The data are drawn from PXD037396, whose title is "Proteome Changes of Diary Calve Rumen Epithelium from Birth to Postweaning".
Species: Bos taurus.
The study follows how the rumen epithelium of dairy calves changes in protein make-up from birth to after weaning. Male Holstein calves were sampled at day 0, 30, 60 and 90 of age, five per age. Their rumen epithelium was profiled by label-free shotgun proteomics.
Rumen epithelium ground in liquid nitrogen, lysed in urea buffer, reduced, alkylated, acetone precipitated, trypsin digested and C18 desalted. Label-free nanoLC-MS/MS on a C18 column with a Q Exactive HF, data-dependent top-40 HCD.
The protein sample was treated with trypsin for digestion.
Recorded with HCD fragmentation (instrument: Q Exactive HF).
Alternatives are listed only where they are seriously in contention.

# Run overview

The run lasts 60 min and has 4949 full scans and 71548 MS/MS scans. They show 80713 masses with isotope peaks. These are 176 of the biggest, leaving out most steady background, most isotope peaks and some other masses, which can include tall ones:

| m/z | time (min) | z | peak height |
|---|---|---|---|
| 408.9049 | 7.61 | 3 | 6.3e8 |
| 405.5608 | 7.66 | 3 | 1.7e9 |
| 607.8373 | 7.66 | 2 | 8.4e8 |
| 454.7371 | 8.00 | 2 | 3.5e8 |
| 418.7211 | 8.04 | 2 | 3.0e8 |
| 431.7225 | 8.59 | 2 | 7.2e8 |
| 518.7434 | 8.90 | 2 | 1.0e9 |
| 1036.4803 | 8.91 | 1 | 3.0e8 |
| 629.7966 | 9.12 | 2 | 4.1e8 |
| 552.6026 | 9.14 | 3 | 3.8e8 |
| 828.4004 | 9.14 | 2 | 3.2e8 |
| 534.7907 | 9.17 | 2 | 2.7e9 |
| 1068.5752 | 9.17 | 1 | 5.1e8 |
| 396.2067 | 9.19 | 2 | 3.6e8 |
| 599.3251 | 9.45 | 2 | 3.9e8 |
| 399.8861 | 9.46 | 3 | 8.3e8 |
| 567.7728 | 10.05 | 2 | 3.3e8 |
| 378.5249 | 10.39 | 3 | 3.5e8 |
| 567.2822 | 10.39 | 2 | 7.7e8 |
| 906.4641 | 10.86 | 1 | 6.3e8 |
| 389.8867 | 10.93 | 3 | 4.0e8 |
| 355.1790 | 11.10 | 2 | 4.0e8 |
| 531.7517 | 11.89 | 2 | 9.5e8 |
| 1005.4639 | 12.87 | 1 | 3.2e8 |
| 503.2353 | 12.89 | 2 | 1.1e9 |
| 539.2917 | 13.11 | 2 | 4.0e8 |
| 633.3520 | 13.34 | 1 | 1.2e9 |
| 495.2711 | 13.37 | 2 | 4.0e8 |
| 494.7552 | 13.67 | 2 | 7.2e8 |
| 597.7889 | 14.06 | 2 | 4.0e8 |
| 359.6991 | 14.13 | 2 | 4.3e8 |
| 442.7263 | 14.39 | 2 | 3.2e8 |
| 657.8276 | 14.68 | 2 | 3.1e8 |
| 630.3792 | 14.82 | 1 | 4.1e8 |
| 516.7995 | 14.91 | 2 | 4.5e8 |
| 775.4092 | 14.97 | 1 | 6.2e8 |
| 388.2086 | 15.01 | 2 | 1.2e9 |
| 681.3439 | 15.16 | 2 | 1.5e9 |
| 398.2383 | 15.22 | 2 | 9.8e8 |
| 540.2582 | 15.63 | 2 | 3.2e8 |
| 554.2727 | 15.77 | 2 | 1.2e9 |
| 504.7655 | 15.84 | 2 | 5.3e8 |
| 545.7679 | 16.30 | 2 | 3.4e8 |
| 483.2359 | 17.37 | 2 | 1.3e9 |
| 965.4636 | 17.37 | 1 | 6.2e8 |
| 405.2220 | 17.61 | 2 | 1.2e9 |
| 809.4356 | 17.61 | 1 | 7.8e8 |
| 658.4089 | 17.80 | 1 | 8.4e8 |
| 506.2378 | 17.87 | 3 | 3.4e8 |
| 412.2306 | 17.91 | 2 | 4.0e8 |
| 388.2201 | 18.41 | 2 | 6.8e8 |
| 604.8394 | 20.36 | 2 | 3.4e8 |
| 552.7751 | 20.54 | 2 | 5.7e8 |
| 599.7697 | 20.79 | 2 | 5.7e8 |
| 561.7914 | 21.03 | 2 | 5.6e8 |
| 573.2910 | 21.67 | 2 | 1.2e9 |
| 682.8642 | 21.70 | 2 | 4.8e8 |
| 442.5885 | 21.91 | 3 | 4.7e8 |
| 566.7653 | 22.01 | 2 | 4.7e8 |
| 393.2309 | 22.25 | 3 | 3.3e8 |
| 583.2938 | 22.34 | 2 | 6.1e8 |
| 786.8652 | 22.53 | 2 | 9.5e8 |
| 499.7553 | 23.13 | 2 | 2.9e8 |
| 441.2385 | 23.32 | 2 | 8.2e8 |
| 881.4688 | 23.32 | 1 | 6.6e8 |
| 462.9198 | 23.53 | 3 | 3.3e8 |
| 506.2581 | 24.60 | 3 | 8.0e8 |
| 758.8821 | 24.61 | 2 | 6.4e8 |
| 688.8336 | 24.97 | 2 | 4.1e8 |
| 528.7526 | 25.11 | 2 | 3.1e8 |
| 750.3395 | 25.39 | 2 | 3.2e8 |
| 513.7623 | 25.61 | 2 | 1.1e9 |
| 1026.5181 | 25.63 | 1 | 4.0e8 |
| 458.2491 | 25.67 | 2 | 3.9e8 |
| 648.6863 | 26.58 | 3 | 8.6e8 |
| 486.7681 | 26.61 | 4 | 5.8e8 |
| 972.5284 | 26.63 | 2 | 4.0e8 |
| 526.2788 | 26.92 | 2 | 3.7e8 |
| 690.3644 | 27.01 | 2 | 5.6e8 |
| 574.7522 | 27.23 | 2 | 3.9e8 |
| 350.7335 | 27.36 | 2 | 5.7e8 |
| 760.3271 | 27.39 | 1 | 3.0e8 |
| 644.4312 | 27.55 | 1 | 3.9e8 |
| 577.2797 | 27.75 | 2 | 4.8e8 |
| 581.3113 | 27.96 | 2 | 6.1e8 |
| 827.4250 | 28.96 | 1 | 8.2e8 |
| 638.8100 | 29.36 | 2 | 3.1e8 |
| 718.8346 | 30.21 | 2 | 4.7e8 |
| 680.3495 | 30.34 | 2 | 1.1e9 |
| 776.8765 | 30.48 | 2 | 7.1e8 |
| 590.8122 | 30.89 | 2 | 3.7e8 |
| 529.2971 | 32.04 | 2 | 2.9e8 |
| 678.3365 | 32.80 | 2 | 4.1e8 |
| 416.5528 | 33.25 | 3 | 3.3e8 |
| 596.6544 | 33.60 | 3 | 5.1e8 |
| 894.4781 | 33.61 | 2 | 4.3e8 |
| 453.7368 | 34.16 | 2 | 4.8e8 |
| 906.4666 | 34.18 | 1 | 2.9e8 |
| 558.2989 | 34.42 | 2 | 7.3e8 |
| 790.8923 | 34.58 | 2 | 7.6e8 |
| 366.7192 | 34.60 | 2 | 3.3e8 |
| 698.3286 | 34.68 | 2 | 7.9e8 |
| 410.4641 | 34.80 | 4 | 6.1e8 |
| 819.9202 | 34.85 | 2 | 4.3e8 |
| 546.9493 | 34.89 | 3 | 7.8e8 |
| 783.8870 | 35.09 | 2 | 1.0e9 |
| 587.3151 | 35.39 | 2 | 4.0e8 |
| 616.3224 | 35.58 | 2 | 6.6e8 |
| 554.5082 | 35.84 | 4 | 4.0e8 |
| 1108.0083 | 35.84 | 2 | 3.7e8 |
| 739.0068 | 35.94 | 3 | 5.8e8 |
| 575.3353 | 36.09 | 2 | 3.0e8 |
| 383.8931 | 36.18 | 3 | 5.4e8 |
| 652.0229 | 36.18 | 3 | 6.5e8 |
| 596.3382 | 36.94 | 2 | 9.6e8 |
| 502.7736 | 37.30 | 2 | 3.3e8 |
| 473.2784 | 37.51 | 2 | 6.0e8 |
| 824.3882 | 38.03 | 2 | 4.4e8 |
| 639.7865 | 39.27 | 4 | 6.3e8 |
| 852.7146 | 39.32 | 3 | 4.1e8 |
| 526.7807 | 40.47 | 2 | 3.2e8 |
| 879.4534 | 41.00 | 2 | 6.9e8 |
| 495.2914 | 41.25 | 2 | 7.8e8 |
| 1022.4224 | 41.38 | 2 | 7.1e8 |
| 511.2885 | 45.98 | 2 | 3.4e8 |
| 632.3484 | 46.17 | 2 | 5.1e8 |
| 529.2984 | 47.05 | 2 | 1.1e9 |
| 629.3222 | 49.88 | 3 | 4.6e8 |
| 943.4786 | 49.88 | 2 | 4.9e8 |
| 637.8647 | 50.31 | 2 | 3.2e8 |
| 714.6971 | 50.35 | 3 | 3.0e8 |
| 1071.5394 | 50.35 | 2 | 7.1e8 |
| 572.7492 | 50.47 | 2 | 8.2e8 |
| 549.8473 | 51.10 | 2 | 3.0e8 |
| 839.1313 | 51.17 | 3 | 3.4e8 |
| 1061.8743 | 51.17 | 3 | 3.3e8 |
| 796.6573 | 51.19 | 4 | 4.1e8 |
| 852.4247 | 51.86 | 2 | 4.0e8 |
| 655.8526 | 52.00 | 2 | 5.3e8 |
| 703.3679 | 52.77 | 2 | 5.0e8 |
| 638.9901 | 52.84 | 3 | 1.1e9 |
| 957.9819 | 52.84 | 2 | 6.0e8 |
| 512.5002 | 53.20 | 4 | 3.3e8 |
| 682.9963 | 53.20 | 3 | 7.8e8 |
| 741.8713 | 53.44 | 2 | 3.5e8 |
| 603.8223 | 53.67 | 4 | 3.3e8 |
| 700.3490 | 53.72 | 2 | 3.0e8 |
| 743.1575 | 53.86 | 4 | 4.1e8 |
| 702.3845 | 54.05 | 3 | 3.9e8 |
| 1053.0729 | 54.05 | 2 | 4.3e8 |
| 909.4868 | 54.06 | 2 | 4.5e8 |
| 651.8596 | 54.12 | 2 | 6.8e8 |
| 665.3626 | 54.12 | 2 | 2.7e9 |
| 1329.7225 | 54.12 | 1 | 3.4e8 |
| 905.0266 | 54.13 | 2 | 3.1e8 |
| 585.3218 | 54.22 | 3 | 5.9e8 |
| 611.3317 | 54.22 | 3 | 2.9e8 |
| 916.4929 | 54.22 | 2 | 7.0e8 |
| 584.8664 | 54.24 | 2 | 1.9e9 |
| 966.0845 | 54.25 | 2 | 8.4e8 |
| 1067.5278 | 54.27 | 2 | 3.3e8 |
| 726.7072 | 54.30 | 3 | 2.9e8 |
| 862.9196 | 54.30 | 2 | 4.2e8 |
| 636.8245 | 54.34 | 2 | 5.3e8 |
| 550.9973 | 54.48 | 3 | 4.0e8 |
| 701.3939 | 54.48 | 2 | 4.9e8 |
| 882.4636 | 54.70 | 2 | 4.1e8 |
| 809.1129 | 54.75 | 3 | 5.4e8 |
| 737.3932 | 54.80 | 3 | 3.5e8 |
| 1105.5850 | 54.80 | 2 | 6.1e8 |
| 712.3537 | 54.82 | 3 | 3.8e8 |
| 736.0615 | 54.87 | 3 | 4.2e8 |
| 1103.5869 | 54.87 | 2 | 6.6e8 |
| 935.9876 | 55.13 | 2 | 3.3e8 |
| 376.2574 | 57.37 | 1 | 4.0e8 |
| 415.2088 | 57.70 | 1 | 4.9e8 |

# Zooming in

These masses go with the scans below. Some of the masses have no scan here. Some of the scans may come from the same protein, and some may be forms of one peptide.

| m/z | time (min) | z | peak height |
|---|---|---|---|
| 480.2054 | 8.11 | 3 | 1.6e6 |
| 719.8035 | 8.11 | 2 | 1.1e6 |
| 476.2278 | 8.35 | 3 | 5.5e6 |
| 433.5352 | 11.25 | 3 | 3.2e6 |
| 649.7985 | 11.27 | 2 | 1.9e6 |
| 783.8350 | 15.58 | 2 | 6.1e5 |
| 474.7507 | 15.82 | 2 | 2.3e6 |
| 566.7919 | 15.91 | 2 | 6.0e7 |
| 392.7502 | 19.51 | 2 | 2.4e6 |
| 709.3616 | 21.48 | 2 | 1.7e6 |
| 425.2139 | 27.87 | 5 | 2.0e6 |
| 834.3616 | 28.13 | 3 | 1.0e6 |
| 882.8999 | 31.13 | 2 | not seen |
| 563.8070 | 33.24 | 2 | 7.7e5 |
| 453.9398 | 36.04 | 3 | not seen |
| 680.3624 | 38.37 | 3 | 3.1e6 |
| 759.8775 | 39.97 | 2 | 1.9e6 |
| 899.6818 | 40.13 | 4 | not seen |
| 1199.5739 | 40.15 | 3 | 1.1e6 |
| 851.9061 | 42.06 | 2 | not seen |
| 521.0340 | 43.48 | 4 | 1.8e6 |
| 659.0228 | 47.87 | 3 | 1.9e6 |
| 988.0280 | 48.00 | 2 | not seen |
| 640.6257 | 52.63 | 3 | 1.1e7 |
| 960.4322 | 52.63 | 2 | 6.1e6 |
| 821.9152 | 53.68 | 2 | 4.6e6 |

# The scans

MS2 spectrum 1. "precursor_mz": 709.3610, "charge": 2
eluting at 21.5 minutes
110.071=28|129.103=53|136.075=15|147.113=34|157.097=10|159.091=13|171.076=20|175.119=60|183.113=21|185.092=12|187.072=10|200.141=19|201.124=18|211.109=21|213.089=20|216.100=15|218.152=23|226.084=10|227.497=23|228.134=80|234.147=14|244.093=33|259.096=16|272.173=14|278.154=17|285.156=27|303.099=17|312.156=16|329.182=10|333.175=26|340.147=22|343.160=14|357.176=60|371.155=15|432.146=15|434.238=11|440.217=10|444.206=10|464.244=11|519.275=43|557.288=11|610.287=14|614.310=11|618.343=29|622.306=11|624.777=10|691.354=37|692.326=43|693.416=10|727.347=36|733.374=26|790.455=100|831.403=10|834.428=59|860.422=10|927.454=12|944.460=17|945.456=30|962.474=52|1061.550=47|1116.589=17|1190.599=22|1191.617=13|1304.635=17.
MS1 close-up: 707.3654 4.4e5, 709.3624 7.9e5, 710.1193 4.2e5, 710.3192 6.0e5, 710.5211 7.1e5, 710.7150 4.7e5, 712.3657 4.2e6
Matches:
#1 INEVQTDVSVDAK (almost certain)
From: Twinfilin-1 (TWF1, Q56JV6)
Marked peaks: b2 (228.134), b3 (357.176), y8 (834.428), y1-H2O (129.103), y9 (962.474), y10 (1061.550), y5 (519.275), y1 (147.113), int. NE (244.093), y9-NH3 (945.456), y6 (618.343), y7 (733.374), y3 (333.175), y2 (218.152), b3-NH3 (340.147), y11 (1190.599), b2-NH3 (211.109), a2 (200.141), y2-NH3 (201.124), y12 (1304.635), y9-H2O (944.460), int. NEV (343.160), a3 (329.182), int. NE-H2O (226.084), int. VQTD (444.206), int. DA (187.072)

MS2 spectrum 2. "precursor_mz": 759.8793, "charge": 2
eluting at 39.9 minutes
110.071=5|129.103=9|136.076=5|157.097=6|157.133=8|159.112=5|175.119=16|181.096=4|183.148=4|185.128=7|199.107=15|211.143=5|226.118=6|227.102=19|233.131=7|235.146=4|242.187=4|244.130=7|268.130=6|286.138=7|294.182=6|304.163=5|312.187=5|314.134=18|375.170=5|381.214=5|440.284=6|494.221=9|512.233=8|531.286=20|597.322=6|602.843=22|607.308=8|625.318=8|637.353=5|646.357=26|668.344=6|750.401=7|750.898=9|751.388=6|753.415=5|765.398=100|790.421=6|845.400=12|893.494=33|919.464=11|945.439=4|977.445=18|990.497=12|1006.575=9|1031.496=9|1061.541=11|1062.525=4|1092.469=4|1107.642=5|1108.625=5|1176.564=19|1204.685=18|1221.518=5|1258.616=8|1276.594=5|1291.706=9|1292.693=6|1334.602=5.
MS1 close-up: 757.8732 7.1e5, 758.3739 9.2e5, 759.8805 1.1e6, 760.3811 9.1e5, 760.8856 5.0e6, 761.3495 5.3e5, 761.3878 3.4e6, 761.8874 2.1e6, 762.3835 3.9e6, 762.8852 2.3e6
Matches:
#1 GVSVDAAEC(+57.02)TALGLR (almost certain)
From: Mitochondrial amidoxime reducing component 2 (MTARC2, Q1LZH1)
Marked peaks: y11 (1176.564), y1 (175.119), y9 (990.497), y8 (919.464), y10 (1061.541), a2 (129.103), y12-NH3 (1258.616), b3 (244.130), b3-H2O (226.118), y7 (790.421), b2 (157.097)

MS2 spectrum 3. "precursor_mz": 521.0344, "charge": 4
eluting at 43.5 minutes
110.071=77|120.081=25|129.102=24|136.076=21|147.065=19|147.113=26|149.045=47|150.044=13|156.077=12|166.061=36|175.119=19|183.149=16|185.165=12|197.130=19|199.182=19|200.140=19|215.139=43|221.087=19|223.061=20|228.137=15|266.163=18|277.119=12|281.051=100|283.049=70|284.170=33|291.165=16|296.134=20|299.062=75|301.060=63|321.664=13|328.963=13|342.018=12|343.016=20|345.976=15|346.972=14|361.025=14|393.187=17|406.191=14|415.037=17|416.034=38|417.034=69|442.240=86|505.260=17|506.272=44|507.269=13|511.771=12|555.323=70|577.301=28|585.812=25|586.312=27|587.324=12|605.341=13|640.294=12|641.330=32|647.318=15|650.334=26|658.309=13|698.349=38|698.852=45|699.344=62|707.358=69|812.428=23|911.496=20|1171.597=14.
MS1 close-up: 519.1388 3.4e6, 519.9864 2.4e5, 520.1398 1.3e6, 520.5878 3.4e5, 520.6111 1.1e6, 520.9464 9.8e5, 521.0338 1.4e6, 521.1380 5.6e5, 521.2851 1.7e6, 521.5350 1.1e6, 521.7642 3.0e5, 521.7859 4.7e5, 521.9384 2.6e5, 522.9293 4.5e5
Matches:
#1 ELGDKDFRPLQNLLSAHK (highly likely)
From: Gasdermin C (GSDMC, Q2KJ26)
Marked peaks: y4 (442.240), H immonium (110.071), y5 (555.323), b12²⁺ (707.358), b12-NH3²⁺ (698.852), a2 (215.139), b12-H2O²⁺ (698.349), y2 (284.170), b11-H2O²⁺ (641.330), b10-H2O²⁺ (577.301), b10²⁺ (586.312), y1 (147.113), b11²⁺ (650.334), F immonium (120.081), y1-H2O (129.102), int. SAH (296.134), y16-NH3²⁺ (911.496), y2-H2O (266.163), b10 (1171.597), b6 (658.309), b6-H2O (640.294)

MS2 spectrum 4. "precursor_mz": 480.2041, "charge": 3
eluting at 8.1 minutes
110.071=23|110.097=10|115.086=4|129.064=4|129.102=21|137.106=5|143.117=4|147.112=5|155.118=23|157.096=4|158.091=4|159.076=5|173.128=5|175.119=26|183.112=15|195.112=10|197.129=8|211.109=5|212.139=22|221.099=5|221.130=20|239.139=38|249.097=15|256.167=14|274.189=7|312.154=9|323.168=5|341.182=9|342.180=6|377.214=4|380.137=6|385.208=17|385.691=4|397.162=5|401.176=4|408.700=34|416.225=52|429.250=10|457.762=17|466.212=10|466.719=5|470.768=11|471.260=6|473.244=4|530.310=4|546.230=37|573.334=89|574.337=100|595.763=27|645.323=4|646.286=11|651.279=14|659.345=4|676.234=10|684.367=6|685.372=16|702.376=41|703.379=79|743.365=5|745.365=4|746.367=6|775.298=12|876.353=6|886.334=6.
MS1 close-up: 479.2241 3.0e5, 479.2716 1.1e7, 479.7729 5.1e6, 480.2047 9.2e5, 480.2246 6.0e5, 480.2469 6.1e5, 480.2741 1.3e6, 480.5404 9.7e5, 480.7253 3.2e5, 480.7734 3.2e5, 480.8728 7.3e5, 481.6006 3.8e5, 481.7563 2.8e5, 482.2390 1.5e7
Matches:
#1 M(+15.99)TVC(+57.02)DERDPSGR (almost certain)
From: Tumor-associated calcium signal transducer 2 (TACSTD2, F1MSN2)
Marked peaks: y4 (416.225), y9²⁺ (546.230), y7²⁺ (408.700), y10²⁺ (595.763), y1 (175.119), y11²⁺ (646.286), y8²⁺ (466.212), y1-NH3 (158.091), int. DER (401.176)

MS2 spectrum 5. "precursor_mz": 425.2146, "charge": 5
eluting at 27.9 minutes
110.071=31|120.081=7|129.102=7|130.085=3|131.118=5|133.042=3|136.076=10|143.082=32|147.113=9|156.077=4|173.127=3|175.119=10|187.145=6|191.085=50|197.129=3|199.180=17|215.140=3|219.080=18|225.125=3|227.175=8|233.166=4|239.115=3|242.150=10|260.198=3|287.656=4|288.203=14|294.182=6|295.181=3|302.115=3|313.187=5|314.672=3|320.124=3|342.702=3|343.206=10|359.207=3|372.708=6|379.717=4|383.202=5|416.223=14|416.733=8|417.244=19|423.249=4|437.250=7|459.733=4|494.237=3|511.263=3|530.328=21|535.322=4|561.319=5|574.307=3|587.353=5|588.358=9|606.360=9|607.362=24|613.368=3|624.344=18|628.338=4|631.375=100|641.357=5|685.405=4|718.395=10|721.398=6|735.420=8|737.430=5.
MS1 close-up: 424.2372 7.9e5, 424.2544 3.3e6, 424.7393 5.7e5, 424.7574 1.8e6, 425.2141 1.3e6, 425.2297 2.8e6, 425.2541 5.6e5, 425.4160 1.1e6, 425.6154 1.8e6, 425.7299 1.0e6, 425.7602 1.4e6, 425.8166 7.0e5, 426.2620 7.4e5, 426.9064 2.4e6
Matches:
#1 HTVVHLAC(+57.02)IC(+57.02)HSFHYIK (highly likely)
From: Very-long-chain enoyl-CoA reductase (TECR, Q3ZCD7)
Marked peaks: H immonium (110.071), Y immonium (136.076), y1 (147.113), F immonium (120.081), b4 (437.250), y1-H2O (129.102), b8²⁺ (459.733), b5²⁺ (287.656), b7²⁺ (379.717), y1-NH3 (130.085), b2 (239.115), b5 (574.307), y2 (260.198), C(cam) immonium (133.042)

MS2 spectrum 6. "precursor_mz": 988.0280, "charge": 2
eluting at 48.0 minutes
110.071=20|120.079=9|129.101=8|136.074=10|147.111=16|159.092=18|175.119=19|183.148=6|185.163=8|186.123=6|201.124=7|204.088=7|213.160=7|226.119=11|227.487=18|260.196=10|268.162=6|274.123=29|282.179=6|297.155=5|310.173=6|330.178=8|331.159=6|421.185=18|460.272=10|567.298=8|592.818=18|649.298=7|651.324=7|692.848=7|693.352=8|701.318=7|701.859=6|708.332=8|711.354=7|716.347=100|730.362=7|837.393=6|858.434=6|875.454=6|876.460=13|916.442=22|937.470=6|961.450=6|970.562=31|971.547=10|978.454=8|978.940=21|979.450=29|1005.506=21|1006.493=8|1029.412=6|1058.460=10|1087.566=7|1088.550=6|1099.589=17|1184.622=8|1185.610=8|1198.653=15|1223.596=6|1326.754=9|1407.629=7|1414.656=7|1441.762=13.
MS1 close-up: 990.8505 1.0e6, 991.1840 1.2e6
Matches:
#1 LC(+57.02)FLDKVEPQATIAEIK (almost certain)
From: Very-long-chain enoyl-CoA reductase (TECR, Q3ZCD7)
Marked peaks: y9 (970.562), b2 (274.123), b8 (1005.506), b3 (421.185), y10 (1099.589), y1 (147.111), y11 (1198.653), b7 (876.460), y13 (1441.762), y4 (460.272), y2 (260.196), y12 (1326.754), F immonium (120.079), y1-H2O (129.101), b12-NH3²⁺ (693.352), b12-H2O²⁺ (692.848), b5 (649.298), b11²⁺ (651.324), b15²⁺ (858.434), b12²⁺ (701.859), int. PQA (297.155)

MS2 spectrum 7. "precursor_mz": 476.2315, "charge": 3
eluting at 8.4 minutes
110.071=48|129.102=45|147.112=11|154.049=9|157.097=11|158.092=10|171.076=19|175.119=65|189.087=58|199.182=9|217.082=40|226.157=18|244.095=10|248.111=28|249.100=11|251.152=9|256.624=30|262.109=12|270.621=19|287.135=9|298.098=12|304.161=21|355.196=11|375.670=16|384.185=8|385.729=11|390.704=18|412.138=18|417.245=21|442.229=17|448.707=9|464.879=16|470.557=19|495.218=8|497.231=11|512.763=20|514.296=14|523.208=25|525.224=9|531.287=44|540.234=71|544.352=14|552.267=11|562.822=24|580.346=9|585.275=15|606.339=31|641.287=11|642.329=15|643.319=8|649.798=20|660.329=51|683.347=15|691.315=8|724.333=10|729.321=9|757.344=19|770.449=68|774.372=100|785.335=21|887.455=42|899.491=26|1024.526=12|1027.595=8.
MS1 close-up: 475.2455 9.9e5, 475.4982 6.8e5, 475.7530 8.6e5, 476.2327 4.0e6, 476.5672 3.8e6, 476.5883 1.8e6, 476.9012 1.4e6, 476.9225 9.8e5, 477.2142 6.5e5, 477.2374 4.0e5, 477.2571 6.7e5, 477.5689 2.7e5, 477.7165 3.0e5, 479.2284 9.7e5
Matches:
#1 KNC(+57.02)HLNENIER (almost certain)
From: Isopentenyl-diphosphate Delta-isomerase 1 (IDI1, Q1LZ95)
Marked peaks: y6 (774.372), b4 (540.234), y1 (175.119), y5 (660.329), H immonium (110.071), y4 (531.287), y7 (887.455), b4-NH3 (523.208), y3 (417.245), y2 (304.161), y8²⁺ (512.763), y10²⁺ (649.798), b4²⁺ (270.621), y6-NH3 (757.344), prec-NH3³⁺ (470.557), int. NC(+57.02)H (412.138), b6-NH3²⁺ (375.670), int. C(+57.02)H (298.098), b4-NH3²⁺ (262.109), y8 (1024.526), y10-NH3²⁺ (641.287), y1-NH3 (158.092), int. HL (251.152), b7²⁺ (448.707), y2-NH3 (287.135), int. NC(+57.02)HL (525.224), b6²⁺ (384.185)

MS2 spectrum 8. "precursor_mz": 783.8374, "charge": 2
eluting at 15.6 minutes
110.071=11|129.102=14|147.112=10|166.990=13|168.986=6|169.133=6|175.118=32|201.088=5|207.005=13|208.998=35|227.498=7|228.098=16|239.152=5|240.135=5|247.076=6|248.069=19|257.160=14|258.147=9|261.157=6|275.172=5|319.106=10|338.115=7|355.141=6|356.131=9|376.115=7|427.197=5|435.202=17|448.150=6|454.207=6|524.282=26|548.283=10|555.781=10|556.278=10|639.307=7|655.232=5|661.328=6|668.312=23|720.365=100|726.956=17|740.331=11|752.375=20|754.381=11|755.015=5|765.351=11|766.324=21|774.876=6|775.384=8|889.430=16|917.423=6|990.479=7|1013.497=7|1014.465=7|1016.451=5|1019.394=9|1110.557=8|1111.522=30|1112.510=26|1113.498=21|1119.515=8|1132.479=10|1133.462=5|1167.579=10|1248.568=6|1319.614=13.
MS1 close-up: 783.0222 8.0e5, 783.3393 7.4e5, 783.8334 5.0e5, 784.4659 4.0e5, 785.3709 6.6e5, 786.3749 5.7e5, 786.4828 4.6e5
Matches:
#1 SC(+57.02)AEETHGFIC(+57.02)QK (almost certain)
From: C-type mannose receptor 2 (MRC2, A0A3Q1M5H7)
Marked peaks: y6 (752.375), b2 (248.069), y3 (435.202), y7 (889.430), y2-H2O (257.160), y1-H2O (129.102), y11 (1319.614), y12²⁺ (740.331), H immonium (110.071), b3 (319.106), y1 (147.112), b10 (1132.479), y4 (548.283), y2-NH3 (258.147), b9 (1019.394), y9 (1119.515), y8 (990.479), y10 (1248.568), b4 (448.150), y2 (275.172)

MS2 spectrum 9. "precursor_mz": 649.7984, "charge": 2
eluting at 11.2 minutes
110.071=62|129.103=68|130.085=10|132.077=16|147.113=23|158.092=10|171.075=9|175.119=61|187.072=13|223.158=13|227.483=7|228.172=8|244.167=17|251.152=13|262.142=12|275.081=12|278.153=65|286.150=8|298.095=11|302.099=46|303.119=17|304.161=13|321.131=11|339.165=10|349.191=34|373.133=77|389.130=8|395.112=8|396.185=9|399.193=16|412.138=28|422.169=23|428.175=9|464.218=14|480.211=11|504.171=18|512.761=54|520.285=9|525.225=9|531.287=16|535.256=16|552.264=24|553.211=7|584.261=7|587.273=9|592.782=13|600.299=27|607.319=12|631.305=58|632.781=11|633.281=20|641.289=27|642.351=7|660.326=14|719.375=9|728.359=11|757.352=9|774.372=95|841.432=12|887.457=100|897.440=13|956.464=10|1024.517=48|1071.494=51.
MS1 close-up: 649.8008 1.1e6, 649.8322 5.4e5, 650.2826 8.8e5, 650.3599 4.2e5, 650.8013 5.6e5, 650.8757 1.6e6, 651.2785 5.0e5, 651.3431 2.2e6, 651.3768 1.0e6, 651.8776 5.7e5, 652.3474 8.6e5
Relative to scan 7, the neutral mass is about 128.09 Da lighter. Recurring here: scan 7's y1, y2, y4, y5, y6, y7, y8 and y8²⁺. Moved by the same mass: that scan's b4 to 412.138 (b3 here).
Matches:
#1 NC(+57.02)HLNENIER (almost certain)
From: Isopentenyl-diphosphate Delta-isomerase 1 (IDI1, Q1LZ95)
Marked peaks: y7 (887.457), y6 (774.372), H immonium (110.071), y1 (175.119), y8²⁺ (512.761), y8 (1024.517), b3 (412.138), prec-NH3²⁺ (641.289), y4 (531.287), y5 (660.326), y2 (304.161), y9²⁺ (592.782), b2 (275.081), y1-NH3 (158.092), b4 (525.225), y6-NH3 (757.352), b3-NH3 (395.112), y2-H2O (286.150), y9-NH3²⁺ (584.261)

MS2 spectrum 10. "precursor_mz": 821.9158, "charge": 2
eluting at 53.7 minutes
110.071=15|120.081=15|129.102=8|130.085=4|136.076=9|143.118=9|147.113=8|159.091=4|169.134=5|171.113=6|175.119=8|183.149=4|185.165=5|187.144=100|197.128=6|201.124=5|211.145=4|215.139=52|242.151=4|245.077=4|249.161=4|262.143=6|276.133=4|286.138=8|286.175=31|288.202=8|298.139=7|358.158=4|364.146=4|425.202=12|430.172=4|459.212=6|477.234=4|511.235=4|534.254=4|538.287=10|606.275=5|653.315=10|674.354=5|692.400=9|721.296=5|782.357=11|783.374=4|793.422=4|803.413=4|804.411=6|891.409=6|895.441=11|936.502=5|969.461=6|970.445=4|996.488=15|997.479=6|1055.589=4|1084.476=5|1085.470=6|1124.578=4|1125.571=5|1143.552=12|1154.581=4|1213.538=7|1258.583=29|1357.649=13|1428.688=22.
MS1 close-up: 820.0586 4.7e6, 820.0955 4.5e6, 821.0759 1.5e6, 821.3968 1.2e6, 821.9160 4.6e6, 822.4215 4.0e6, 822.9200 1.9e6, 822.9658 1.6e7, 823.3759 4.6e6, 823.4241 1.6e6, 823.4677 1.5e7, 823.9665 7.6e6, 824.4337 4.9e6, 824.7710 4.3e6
Matches:
#1 TIAVDFTLEDIYDK (almost certain)
From: Very-long-chain 3-oxoacyl-CoA reductase (HSD17B12, F6RBM0)
Marked peaks: a2 (187.144), b2 (215.139), b3 (286.175), y10 (1258.583), y12 (1428.688), F immonium (120.081), y8 (996.488), y11 (1357.649), y3 (425.202), y9 (1143.552), y7 (895.441), y6 (782.357), y5 (653.315), y4 (538.287), Y immonium (136.076), int. AV-CO (143.118), y1 (147.113), int. AVD (286.138), y1-H2O (129.102), int. AV (171.113), b2-H2O (197.128), int. ED (245.077), int. LED (358.158), y1-NH3 (130.085), int. DFTL (477.234)

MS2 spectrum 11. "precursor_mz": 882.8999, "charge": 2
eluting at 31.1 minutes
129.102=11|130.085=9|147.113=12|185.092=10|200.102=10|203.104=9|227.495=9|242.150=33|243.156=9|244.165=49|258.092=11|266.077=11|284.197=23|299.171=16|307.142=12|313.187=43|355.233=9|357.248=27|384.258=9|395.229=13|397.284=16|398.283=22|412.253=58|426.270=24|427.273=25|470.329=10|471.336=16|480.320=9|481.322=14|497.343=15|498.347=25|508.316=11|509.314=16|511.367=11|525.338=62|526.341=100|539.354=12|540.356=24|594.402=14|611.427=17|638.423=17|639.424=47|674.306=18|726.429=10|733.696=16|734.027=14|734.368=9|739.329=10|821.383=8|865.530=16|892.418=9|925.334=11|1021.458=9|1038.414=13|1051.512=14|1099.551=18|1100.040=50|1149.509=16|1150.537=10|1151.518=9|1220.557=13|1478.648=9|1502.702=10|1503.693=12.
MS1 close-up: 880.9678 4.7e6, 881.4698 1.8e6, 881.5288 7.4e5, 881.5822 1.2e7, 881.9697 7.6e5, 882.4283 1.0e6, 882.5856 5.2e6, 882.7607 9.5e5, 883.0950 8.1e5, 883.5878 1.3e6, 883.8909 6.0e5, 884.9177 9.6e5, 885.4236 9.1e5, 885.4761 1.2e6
Matches:
#1 SSLPC(+57.02)AGAEAFPADSER (highly likely)
From: Cysteine protease ATG4B (ATG4B, Q6PZ03)
Marked peaks: y6 (674.306), y11 (1149.509), y12 (1220.557), y14²⁺ (739.329), y9 (1021.458), y8 (892.418), y7 (821.383)

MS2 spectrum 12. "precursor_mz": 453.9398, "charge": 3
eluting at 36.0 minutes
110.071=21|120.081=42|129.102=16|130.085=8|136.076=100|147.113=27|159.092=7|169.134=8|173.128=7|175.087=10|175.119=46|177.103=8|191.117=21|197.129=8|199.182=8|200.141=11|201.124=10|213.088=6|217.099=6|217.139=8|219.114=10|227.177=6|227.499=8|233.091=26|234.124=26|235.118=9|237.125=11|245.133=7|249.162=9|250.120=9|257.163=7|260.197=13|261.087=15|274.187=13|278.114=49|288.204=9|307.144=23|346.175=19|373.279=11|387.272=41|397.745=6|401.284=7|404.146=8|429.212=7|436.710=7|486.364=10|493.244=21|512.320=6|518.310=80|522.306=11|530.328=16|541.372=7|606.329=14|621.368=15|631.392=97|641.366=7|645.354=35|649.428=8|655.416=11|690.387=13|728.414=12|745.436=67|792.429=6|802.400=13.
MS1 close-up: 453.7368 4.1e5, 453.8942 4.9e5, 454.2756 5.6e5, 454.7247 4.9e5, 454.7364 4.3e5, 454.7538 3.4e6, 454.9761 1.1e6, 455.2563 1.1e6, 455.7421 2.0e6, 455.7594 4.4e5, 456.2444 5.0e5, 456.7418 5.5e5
Matches:
#1 KLISVNVLSVC(+57.02)K (highly likely)
From: Very-long-chain 3-oxoacyl-CoA reductase (HSD17B12, F6RBM0)
Marked peaks: y1 (147.113), y2 (307.144), y4 (493.244), y1-H2O (129.102), y5 (606.329), b6 (655.416), y1-NH3 (130.085), b3-H2O²⁺ (169.134), b5 (541.372)

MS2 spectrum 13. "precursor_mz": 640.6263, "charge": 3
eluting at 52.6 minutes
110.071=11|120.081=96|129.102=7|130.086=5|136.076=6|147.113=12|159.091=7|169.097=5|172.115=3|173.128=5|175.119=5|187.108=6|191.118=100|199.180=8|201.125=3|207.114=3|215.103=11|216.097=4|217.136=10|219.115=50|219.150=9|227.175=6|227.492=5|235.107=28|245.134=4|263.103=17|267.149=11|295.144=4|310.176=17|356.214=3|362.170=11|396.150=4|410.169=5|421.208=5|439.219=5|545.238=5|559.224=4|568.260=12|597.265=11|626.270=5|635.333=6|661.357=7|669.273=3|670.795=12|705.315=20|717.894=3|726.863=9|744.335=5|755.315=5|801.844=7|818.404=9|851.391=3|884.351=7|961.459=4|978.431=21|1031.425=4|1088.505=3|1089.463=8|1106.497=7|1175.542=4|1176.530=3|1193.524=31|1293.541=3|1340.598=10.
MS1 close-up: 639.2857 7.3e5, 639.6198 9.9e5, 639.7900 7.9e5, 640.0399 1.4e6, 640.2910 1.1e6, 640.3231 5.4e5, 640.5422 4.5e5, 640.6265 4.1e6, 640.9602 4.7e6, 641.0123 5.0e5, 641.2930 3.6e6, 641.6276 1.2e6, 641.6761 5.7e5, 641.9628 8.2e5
Matches:
#1 AFVDFFSQC(+57.02)LHEEYK (almost certain)
From: Very-long-chain 3-oxoacyl-CoA reductase (HSD17B12, F6RBM0)
Marked peaks: a2 (191.118), F immonium (120.081), b2 (219.115), y9 (1193.524), int. FS (235.107), y7 (978.431), y5 (705.315), y2 (310.176), int. DF (263.103), y10²⁺ (670.795), y1 (147.113), y4 (568.260), y9²⁺ (597.265), int. VD (215.103), int. FVD (362.170), int. FF-CO (267.149), H immonium (110.071), y10 (1340.598), y6 (818.404), y8-NH3 (1089.463), y12²⁺ (801.844), y8 (1106.497), y1-H2O (129.102), int. VD-CO (187.108), Y immonium (136.076), y11²⁺ (744.335), y1-NH3 (130.086), y3-H2O (421.208), int. DFF (410.169), y3 (439.219), y8-NH3²⁺ (545.238), int. FF (295.144), int. HEE (396.150), int. SQ (216.097), int. FS-CO (207.114), y13²⁺ (851.391)

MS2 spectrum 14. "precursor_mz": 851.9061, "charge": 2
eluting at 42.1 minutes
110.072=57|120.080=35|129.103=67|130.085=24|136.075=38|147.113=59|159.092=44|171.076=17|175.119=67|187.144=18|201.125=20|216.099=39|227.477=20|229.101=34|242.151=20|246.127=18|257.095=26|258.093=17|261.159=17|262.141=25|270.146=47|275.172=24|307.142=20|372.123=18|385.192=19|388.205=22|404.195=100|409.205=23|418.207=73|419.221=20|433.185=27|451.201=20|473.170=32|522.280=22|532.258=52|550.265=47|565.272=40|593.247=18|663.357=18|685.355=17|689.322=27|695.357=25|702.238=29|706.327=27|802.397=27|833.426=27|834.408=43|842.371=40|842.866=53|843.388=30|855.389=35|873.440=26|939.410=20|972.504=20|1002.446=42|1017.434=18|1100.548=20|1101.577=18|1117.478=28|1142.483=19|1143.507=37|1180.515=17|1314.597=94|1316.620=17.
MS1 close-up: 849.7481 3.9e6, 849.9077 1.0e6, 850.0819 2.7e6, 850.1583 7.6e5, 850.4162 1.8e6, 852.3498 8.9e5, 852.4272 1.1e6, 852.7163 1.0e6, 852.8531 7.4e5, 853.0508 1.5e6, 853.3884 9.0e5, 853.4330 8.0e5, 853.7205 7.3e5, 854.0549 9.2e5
Matches:
#1 KMGAPGSGMAEYLFDK with an M+1 precursor (highly likely)
From: Ferritin heavy chain (FTH1, O46414)
Marked peaks: y12 (1314.597), y1-H2O (129.103), y1 (147.113), Y immonium (136.075), y10-NH3 (1143.507), F immonium (120.080), y2 (262.141), y1-NH3 (130.085), y3 (409.205), b4 (388.205), b11 (1017.434), y5 (685.355), b12 (1180.515)

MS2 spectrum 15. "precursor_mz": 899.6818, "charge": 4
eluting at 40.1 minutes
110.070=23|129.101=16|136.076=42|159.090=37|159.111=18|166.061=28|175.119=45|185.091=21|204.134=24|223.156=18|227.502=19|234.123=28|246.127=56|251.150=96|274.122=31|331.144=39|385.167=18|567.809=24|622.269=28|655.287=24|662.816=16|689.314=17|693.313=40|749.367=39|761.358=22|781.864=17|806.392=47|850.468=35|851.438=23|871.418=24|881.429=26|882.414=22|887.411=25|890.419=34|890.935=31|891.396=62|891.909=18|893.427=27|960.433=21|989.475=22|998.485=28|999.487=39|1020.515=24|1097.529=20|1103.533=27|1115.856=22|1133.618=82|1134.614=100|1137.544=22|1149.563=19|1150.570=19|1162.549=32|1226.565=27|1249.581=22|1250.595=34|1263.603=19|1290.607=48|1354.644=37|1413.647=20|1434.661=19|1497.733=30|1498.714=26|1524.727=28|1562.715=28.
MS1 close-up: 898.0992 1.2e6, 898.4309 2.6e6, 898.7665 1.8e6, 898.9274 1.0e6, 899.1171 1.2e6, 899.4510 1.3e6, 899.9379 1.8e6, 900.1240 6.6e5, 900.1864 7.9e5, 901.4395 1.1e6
Matches:
#1 LHSFESHKDEIFQVQWSPHNETILASSGTDR (highly likely)
From: Histone-binding protein RBBP4 (RBBP4, Q3MHL3)
Marked peaks: b2 (251.150), y8 (806.392), y1 (175.119), y7 (693.313), y18²⁺ (999.487), y14²⁺ (749.367), W immonium (159.090), y14 (1497.733), y6 (622.269), b4-H2O²⁺ (234.123), y10 (1020.515), H immonium (110.070), y29³⁺ (1115.856), y22-NH3²⁺ (1249.581), y12 (1263.603), y11 M+1 (1150.570), y11 (1149.563), a2 (223.156)

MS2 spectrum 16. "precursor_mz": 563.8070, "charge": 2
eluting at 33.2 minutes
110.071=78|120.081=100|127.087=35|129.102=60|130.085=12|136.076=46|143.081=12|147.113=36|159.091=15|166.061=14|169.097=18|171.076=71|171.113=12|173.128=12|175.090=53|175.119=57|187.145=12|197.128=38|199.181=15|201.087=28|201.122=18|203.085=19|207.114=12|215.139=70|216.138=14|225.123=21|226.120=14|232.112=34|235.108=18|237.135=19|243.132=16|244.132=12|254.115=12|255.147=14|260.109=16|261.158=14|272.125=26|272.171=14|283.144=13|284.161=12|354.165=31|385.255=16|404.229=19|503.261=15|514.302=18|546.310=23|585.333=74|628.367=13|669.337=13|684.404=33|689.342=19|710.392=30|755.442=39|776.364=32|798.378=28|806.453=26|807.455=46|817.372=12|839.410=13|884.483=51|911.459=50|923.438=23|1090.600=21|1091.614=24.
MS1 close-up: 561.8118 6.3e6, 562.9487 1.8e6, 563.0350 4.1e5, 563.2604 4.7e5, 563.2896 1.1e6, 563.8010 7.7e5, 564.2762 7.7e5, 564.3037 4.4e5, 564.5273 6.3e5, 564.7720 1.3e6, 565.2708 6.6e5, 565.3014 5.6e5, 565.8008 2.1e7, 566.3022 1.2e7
Matches:
#1 EIEAVAELPR (almost certain)
From: Gasdermin C (GSDMC, Q2KJ26)
Marked peaks: y5 (585.333), a2 (215.139), y1 (175.119), y8 (884.483), y7 (755.442), y6 (684.404), b3-H2O (354.165), b2-H2O (225.123), y4 (514.302), b2 (243.132), y3 (385.255), y2-NH3 (255.147), y2 (272.171)

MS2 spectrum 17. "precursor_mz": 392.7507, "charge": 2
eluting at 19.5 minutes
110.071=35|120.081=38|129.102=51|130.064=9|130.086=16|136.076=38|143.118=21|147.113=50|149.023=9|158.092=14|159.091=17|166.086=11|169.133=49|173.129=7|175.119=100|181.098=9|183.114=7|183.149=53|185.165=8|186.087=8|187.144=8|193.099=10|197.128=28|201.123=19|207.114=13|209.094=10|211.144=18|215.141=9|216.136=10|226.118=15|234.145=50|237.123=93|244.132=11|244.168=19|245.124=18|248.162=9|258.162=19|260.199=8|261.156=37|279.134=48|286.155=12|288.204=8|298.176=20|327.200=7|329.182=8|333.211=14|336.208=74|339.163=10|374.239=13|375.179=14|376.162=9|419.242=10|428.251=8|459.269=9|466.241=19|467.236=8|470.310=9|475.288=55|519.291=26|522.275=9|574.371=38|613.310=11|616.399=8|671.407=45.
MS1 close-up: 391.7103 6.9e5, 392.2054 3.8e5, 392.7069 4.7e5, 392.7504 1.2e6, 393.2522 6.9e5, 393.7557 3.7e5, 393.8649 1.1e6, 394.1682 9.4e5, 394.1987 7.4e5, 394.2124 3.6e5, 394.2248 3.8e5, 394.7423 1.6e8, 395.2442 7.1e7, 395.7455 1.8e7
Matches: unknown

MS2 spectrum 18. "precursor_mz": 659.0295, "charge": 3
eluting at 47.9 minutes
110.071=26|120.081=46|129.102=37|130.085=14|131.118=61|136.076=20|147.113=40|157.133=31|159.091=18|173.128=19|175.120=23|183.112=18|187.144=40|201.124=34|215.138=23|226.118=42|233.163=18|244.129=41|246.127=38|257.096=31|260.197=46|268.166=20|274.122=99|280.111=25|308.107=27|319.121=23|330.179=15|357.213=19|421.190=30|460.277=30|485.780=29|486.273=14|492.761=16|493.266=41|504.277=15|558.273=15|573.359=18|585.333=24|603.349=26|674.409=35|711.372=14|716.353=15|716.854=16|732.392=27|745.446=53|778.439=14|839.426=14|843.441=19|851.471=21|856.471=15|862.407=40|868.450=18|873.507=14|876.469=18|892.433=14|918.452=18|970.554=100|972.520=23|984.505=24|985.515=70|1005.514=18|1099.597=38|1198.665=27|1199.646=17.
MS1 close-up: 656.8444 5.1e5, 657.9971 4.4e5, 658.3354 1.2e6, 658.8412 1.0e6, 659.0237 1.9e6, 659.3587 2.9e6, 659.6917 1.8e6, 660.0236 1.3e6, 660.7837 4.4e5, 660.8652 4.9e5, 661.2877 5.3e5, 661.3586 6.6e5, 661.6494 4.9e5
Same neutral mass as scan 6, at another charge and at about the same time. Shared peaks include scan 6's b7, b8, y1, y2, y4, y9, y10 and y11.
Matches:
#1 LC(+57.02)FLDKVEPQATIAEIK (highly likely)
From: Very-long-chain enoyl-CoA reductase (TECR, Q3ZCD7)
Marked peaks: y9 (970.554), b2 (274.122), y7 (745.446), F immonium (120.081), y2 (260.197), y1 (147.113), y10 (1099.597), a2 (246.127), y1-H2O (129.102), y6 (674.409), b3 (421.190), y4 (460.277), y9²⁺ (485.780), y11 (1198.665), y15²⁺ (851.471), int. LDK (357.213), b7 (876.469), y5 (573.359), b8 (1005.514), y8-NH3 (856.471), y1-NH3 (130.085), y8 (873.507)

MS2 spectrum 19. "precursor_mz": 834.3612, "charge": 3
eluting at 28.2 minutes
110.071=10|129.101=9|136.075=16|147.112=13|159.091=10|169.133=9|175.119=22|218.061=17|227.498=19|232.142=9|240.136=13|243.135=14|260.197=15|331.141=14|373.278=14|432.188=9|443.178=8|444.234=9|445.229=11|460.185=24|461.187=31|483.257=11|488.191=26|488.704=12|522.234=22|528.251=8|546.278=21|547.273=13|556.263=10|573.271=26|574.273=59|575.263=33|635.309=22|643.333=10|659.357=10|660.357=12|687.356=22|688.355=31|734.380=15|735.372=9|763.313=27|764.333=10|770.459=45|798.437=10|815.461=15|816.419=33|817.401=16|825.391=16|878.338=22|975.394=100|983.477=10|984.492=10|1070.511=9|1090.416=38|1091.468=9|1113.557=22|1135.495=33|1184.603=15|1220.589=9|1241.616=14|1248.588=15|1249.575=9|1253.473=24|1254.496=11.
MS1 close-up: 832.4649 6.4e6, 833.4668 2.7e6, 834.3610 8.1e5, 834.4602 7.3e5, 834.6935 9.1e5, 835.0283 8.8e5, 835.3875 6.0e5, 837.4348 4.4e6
Matches:
#1 PSEHAIVDNDGLYDPDC(+57.02)DQQGR (almost certain)
From: Tumor-associated calcium signal transducer 2 (TACSTD2, F1MSN2)
Marked peaks: y8 (975.394), y9 (1090.416), b11 (1135.495), y6 (763.313), y8²⁺ (488.191), y10 (1253.473), y7 (878.338), y1 (175.119), b6 (635.309), b5 (522.234), Y immonium (136.075), b7 (734.380), b12 (1248.588), H immonium (110.071), a12 (1220.589), y2 (232.142)

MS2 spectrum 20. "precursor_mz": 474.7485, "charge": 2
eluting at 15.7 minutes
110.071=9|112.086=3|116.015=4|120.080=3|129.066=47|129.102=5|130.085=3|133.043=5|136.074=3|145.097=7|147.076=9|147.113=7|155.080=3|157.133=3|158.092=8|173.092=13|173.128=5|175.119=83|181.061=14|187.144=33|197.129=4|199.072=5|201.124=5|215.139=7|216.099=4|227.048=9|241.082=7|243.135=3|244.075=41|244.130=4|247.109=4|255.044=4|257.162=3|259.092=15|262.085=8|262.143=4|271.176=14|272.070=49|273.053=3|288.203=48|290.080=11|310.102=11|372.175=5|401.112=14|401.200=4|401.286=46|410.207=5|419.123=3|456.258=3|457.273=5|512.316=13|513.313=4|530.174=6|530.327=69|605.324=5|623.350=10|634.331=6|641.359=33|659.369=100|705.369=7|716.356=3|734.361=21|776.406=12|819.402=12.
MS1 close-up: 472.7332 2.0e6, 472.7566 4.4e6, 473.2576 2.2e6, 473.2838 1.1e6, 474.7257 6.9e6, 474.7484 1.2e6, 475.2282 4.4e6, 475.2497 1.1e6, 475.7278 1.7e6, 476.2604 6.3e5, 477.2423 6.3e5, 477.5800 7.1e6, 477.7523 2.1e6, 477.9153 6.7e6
Matches:
#1 TAAAC(+57.02)VLSR (more likely than not)
From: Cation-independent mannose-6-phosphate receptor (IGF2R, P08169), if the peptide is right
Marked peaks: y1 (175.119), b2 (173.092), y7 (776.406), y1-NH3 (158.092), y6 (705.369), a2 (145.097), y5 (634.331), y4-NH3 (457.273), C(cam) immonium (133.043), b3 (244.130), b2-H2O (155.080), R-NH3 immonium (112.086)
Another precursor seems to contribute: EC(+57.02)EEIIR, charge 2, m/z 474.73; its peaks: y2 (288.203), b2 (290.080), y3 (401.286), b3 (419.123), y4 (530.327), y5 (659.369), y6 (819.402)

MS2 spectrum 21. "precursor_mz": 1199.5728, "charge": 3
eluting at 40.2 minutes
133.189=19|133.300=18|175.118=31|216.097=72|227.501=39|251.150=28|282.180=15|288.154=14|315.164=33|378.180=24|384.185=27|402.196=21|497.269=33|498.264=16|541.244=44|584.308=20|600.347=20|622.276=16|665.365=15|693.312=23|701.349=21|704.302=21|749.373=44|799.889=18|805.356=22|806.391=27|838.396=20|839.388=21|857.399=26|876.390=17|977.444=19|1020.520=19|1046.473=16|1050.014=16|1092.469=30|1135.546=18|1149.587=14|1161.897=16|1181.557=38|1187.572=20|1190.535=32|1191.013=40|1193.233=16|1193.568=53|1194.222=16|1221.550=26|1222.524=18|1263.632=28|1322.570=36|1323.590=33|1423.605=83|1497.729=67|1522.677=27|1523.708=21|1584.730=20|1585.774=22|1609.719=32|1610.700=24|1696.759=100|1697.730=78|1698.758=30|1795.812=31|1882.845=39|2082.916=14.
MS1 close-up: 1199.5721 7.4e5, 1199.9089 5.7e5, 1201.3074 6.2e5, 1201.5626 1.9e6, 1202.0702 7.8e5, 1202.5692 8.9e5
Matches:
#1 LHSFESHKDEIFQVQWSPHNETILASSGTDR with an M+1 precursor (more likely than not)
#2 LHSFESHKDEIFQVQ(+0.98)WSPHNETILASSGTDR (less likely)
The 1 Da shift has two readings: isotope or deamidation.
From: Histone-binding protein RBBP4 (RBBP4, Q3MHL3)
Marked peaks for the leading candidate: y4-NH3²⁺ (216.097), y14 (1497.729), prec-NH3³⁺ (1193.568), y14²⁺ (749.373), y1 (175.118), y12 (1263.632), b2 (251.150), y8 (806.391), y7 (693.312), y15 (1584.730), b7 (838.396), y10 (1020.520), b13²⁺ (799.889), b17²⁺ (1050.014), prec-H2O³⁺ (1193.233), y6 (622.276), y11 (1149.587)

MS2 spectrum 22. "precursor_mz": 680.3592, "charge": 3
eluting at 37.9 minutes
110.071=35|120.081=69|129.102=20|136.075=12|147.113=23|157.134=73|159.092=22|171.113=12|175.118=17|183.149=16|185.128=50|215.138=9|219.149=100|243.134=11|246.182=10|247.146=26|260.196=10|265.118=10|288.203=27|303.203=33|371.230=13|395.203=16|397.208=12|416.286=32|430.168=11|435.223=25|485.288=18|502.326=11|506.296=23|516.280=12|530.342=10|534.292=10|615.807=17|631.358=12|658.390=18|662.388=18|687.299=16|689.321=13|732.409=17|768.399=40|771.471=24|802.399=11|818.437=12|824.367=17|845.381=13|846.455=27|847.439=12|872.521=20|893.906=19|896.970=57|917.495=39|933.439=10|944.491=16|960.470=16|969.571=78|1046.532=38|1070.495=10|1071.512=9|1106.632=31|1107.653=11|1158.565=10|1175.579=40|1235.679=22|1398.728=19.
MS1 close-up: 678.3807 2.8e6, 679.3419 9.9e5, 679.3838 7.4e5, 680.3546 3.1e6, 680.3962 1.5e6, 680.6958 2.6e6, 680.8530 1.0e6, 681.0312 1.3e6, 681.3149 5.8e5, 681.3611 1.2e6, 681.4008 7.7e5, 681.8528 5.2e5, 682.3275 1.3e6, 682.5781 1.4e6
Matches:
#1 FVSAVHYEHPTIQIELR (almost certain)
From: Tumor-associated calcium signal transducer 2 (TACSTD2, F1MSN2)
Marked peaks: a2 (219.149), y8 (969.571), F immonium (120.081), y15²⁺ (896.970), y12²⁺ (768.399), H immonium (110.071), y9 (1106.632), y2 (288.203), b2 (247.146), y6 (771.471), y10 (1235.679), y7 (872.521), y11 (1398.728), y8²⁺ (485.288), y5 (658.390), y1 (175.118), int. SAVH (395.203), Y immonium (136.075), int. AV (171.113), int. HYE (430.168), int. IE (243.134), b8 (933.439), b9 (1070.495), int. TI (215.138)
Another precursor seems to contribute: ALEEANTELELK, charge 2, m/z 680.35; its peaks: y1 (147.113), b2 (185.128), y2 (260.196), y4 (502.326), y6 (732.409), y7 (846.455), y8 (917.495), y9 (1046.532), y10 (1175.579)

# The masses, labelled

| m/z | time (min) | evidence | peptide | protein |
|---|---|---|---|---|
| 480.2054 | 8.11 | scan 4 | M(+15.99)TVC(+57.02)DERDPSGR | TACSTD2 |
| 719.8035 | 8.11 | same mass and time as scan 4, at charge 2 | M(+15.99)TVC(+57.02)DERDPSGR | TACSTD2 |
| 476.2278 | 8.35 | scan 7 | KNC(+57.02)HLNENIER | IDI1 |
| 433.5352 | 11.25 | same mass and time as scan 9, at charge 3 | NC(+57.02)HLNENIER | IDI1 |
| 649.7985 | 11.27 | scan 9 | NC(+57.02)HLNENIER | IDI1 |
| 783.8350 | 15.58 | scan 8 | SC(+57.02)AEETHGFIC(+57.02)QK | MRC2 |
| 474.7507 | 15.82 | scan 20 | TAAAC(+57.02)VLSR (uncertain) | IGF2R, if the peptide is right |
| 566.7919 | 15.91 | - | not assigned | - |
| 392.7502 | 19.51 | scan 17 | not assigned | - |
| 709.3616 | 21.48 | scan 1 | INEVQTDVSVDAK | TWF1 |
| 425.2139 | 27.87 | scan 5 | HTVVHLAC(+57.02)IC(+57.02)HSFHYIK | TECR |
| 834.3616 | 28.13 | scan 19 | PSEHAIVDNDGLYDPDC(+57.02)DQQGR | TACSTD2 |
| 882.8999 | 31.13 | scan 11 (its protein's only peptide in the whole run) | SSLPC(+57.02)AGAEAFPADSER | ATG4B (rests on one peptide) |
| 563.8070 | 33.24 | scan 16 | EIEAVAELPR | GSDMC |
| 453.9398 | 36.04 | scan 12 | KLISVNVLSVC(+57.02)K | HSD17B12 |
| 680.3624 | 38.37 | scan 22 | FVSAVHYEHPTIQIELR | TACSTD2 |
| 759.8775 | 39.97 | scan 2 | GVSVDAAEC(+57.02)TALGLR | MTARC2 |
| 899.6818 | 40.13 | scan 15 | LHSFESHKDEIFQVQWSPHNETILASSGTDR | RBBP4 |
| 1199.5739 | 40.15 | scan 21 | LHSFESHKDEIFQVQWSPHNETILASSGTDR with an M+1 precursor (uncertain) | RBBP4 |
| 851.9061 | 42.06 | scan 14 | KMGAPGSGMAEYLFDK with an M+1 precursor | FTH1 |
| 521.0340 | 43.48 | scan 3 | ELGDKDFRPLQNLLSAHK | GSDMC |
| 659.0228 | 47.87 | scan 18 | LC(+57.02)FLDKVEPQATIAEIK | TECR |
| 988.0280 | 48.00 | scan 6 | LC(+57.02)FLDKVEPQATIAEIK | TECR |
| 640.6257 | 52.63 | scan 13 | AFVDFFSQC(+57.02)LHEEYK | HSD17B12 |
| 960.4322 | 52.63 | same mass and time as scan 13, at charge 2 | AFVDFFSQC(+57.02)LHEEYK | HSD17B12 |
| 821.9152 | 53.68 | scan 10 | TIAVDFTLEDIYDK | HSD17B12 |

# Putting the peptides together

- Scans 3 and 16: 2 peptides of Gasdermin C (GSDMC, Q2KJ26). These scans cover residues 15-32 and 309-318 of its 487 residues.
- Scans 4, 19 and 22: 3 peptides of Tumor-associated calcium signal transducer 2 (TACSTD2, F1MSN2). These scans cover residues 37-48, 88-109 and 186-202 of its 319 residues.
- Scans 5, 6 and 18: 2 peptides of Very-long-chain enoyl-CoA reductase (TECR, Q3ZCD7). These scans cover residues 17-33 and 124-140 of its 308 residues.
- Scans 7 and 9: 2 peptides of Isopentenyl-diphosphate Delta-isomerase 1 (IDI1, Q1LZ95). These scans cover residues 37-47 of its 227 residues.
- Scans 10, 12 and 13: 3 peptides of Very-long-chain 3-oxoacyl-CoA reductase (HSD17B12, F6RBM0). These scans cover residues 162-175, 214-225 and 265-279 of its 370 residues.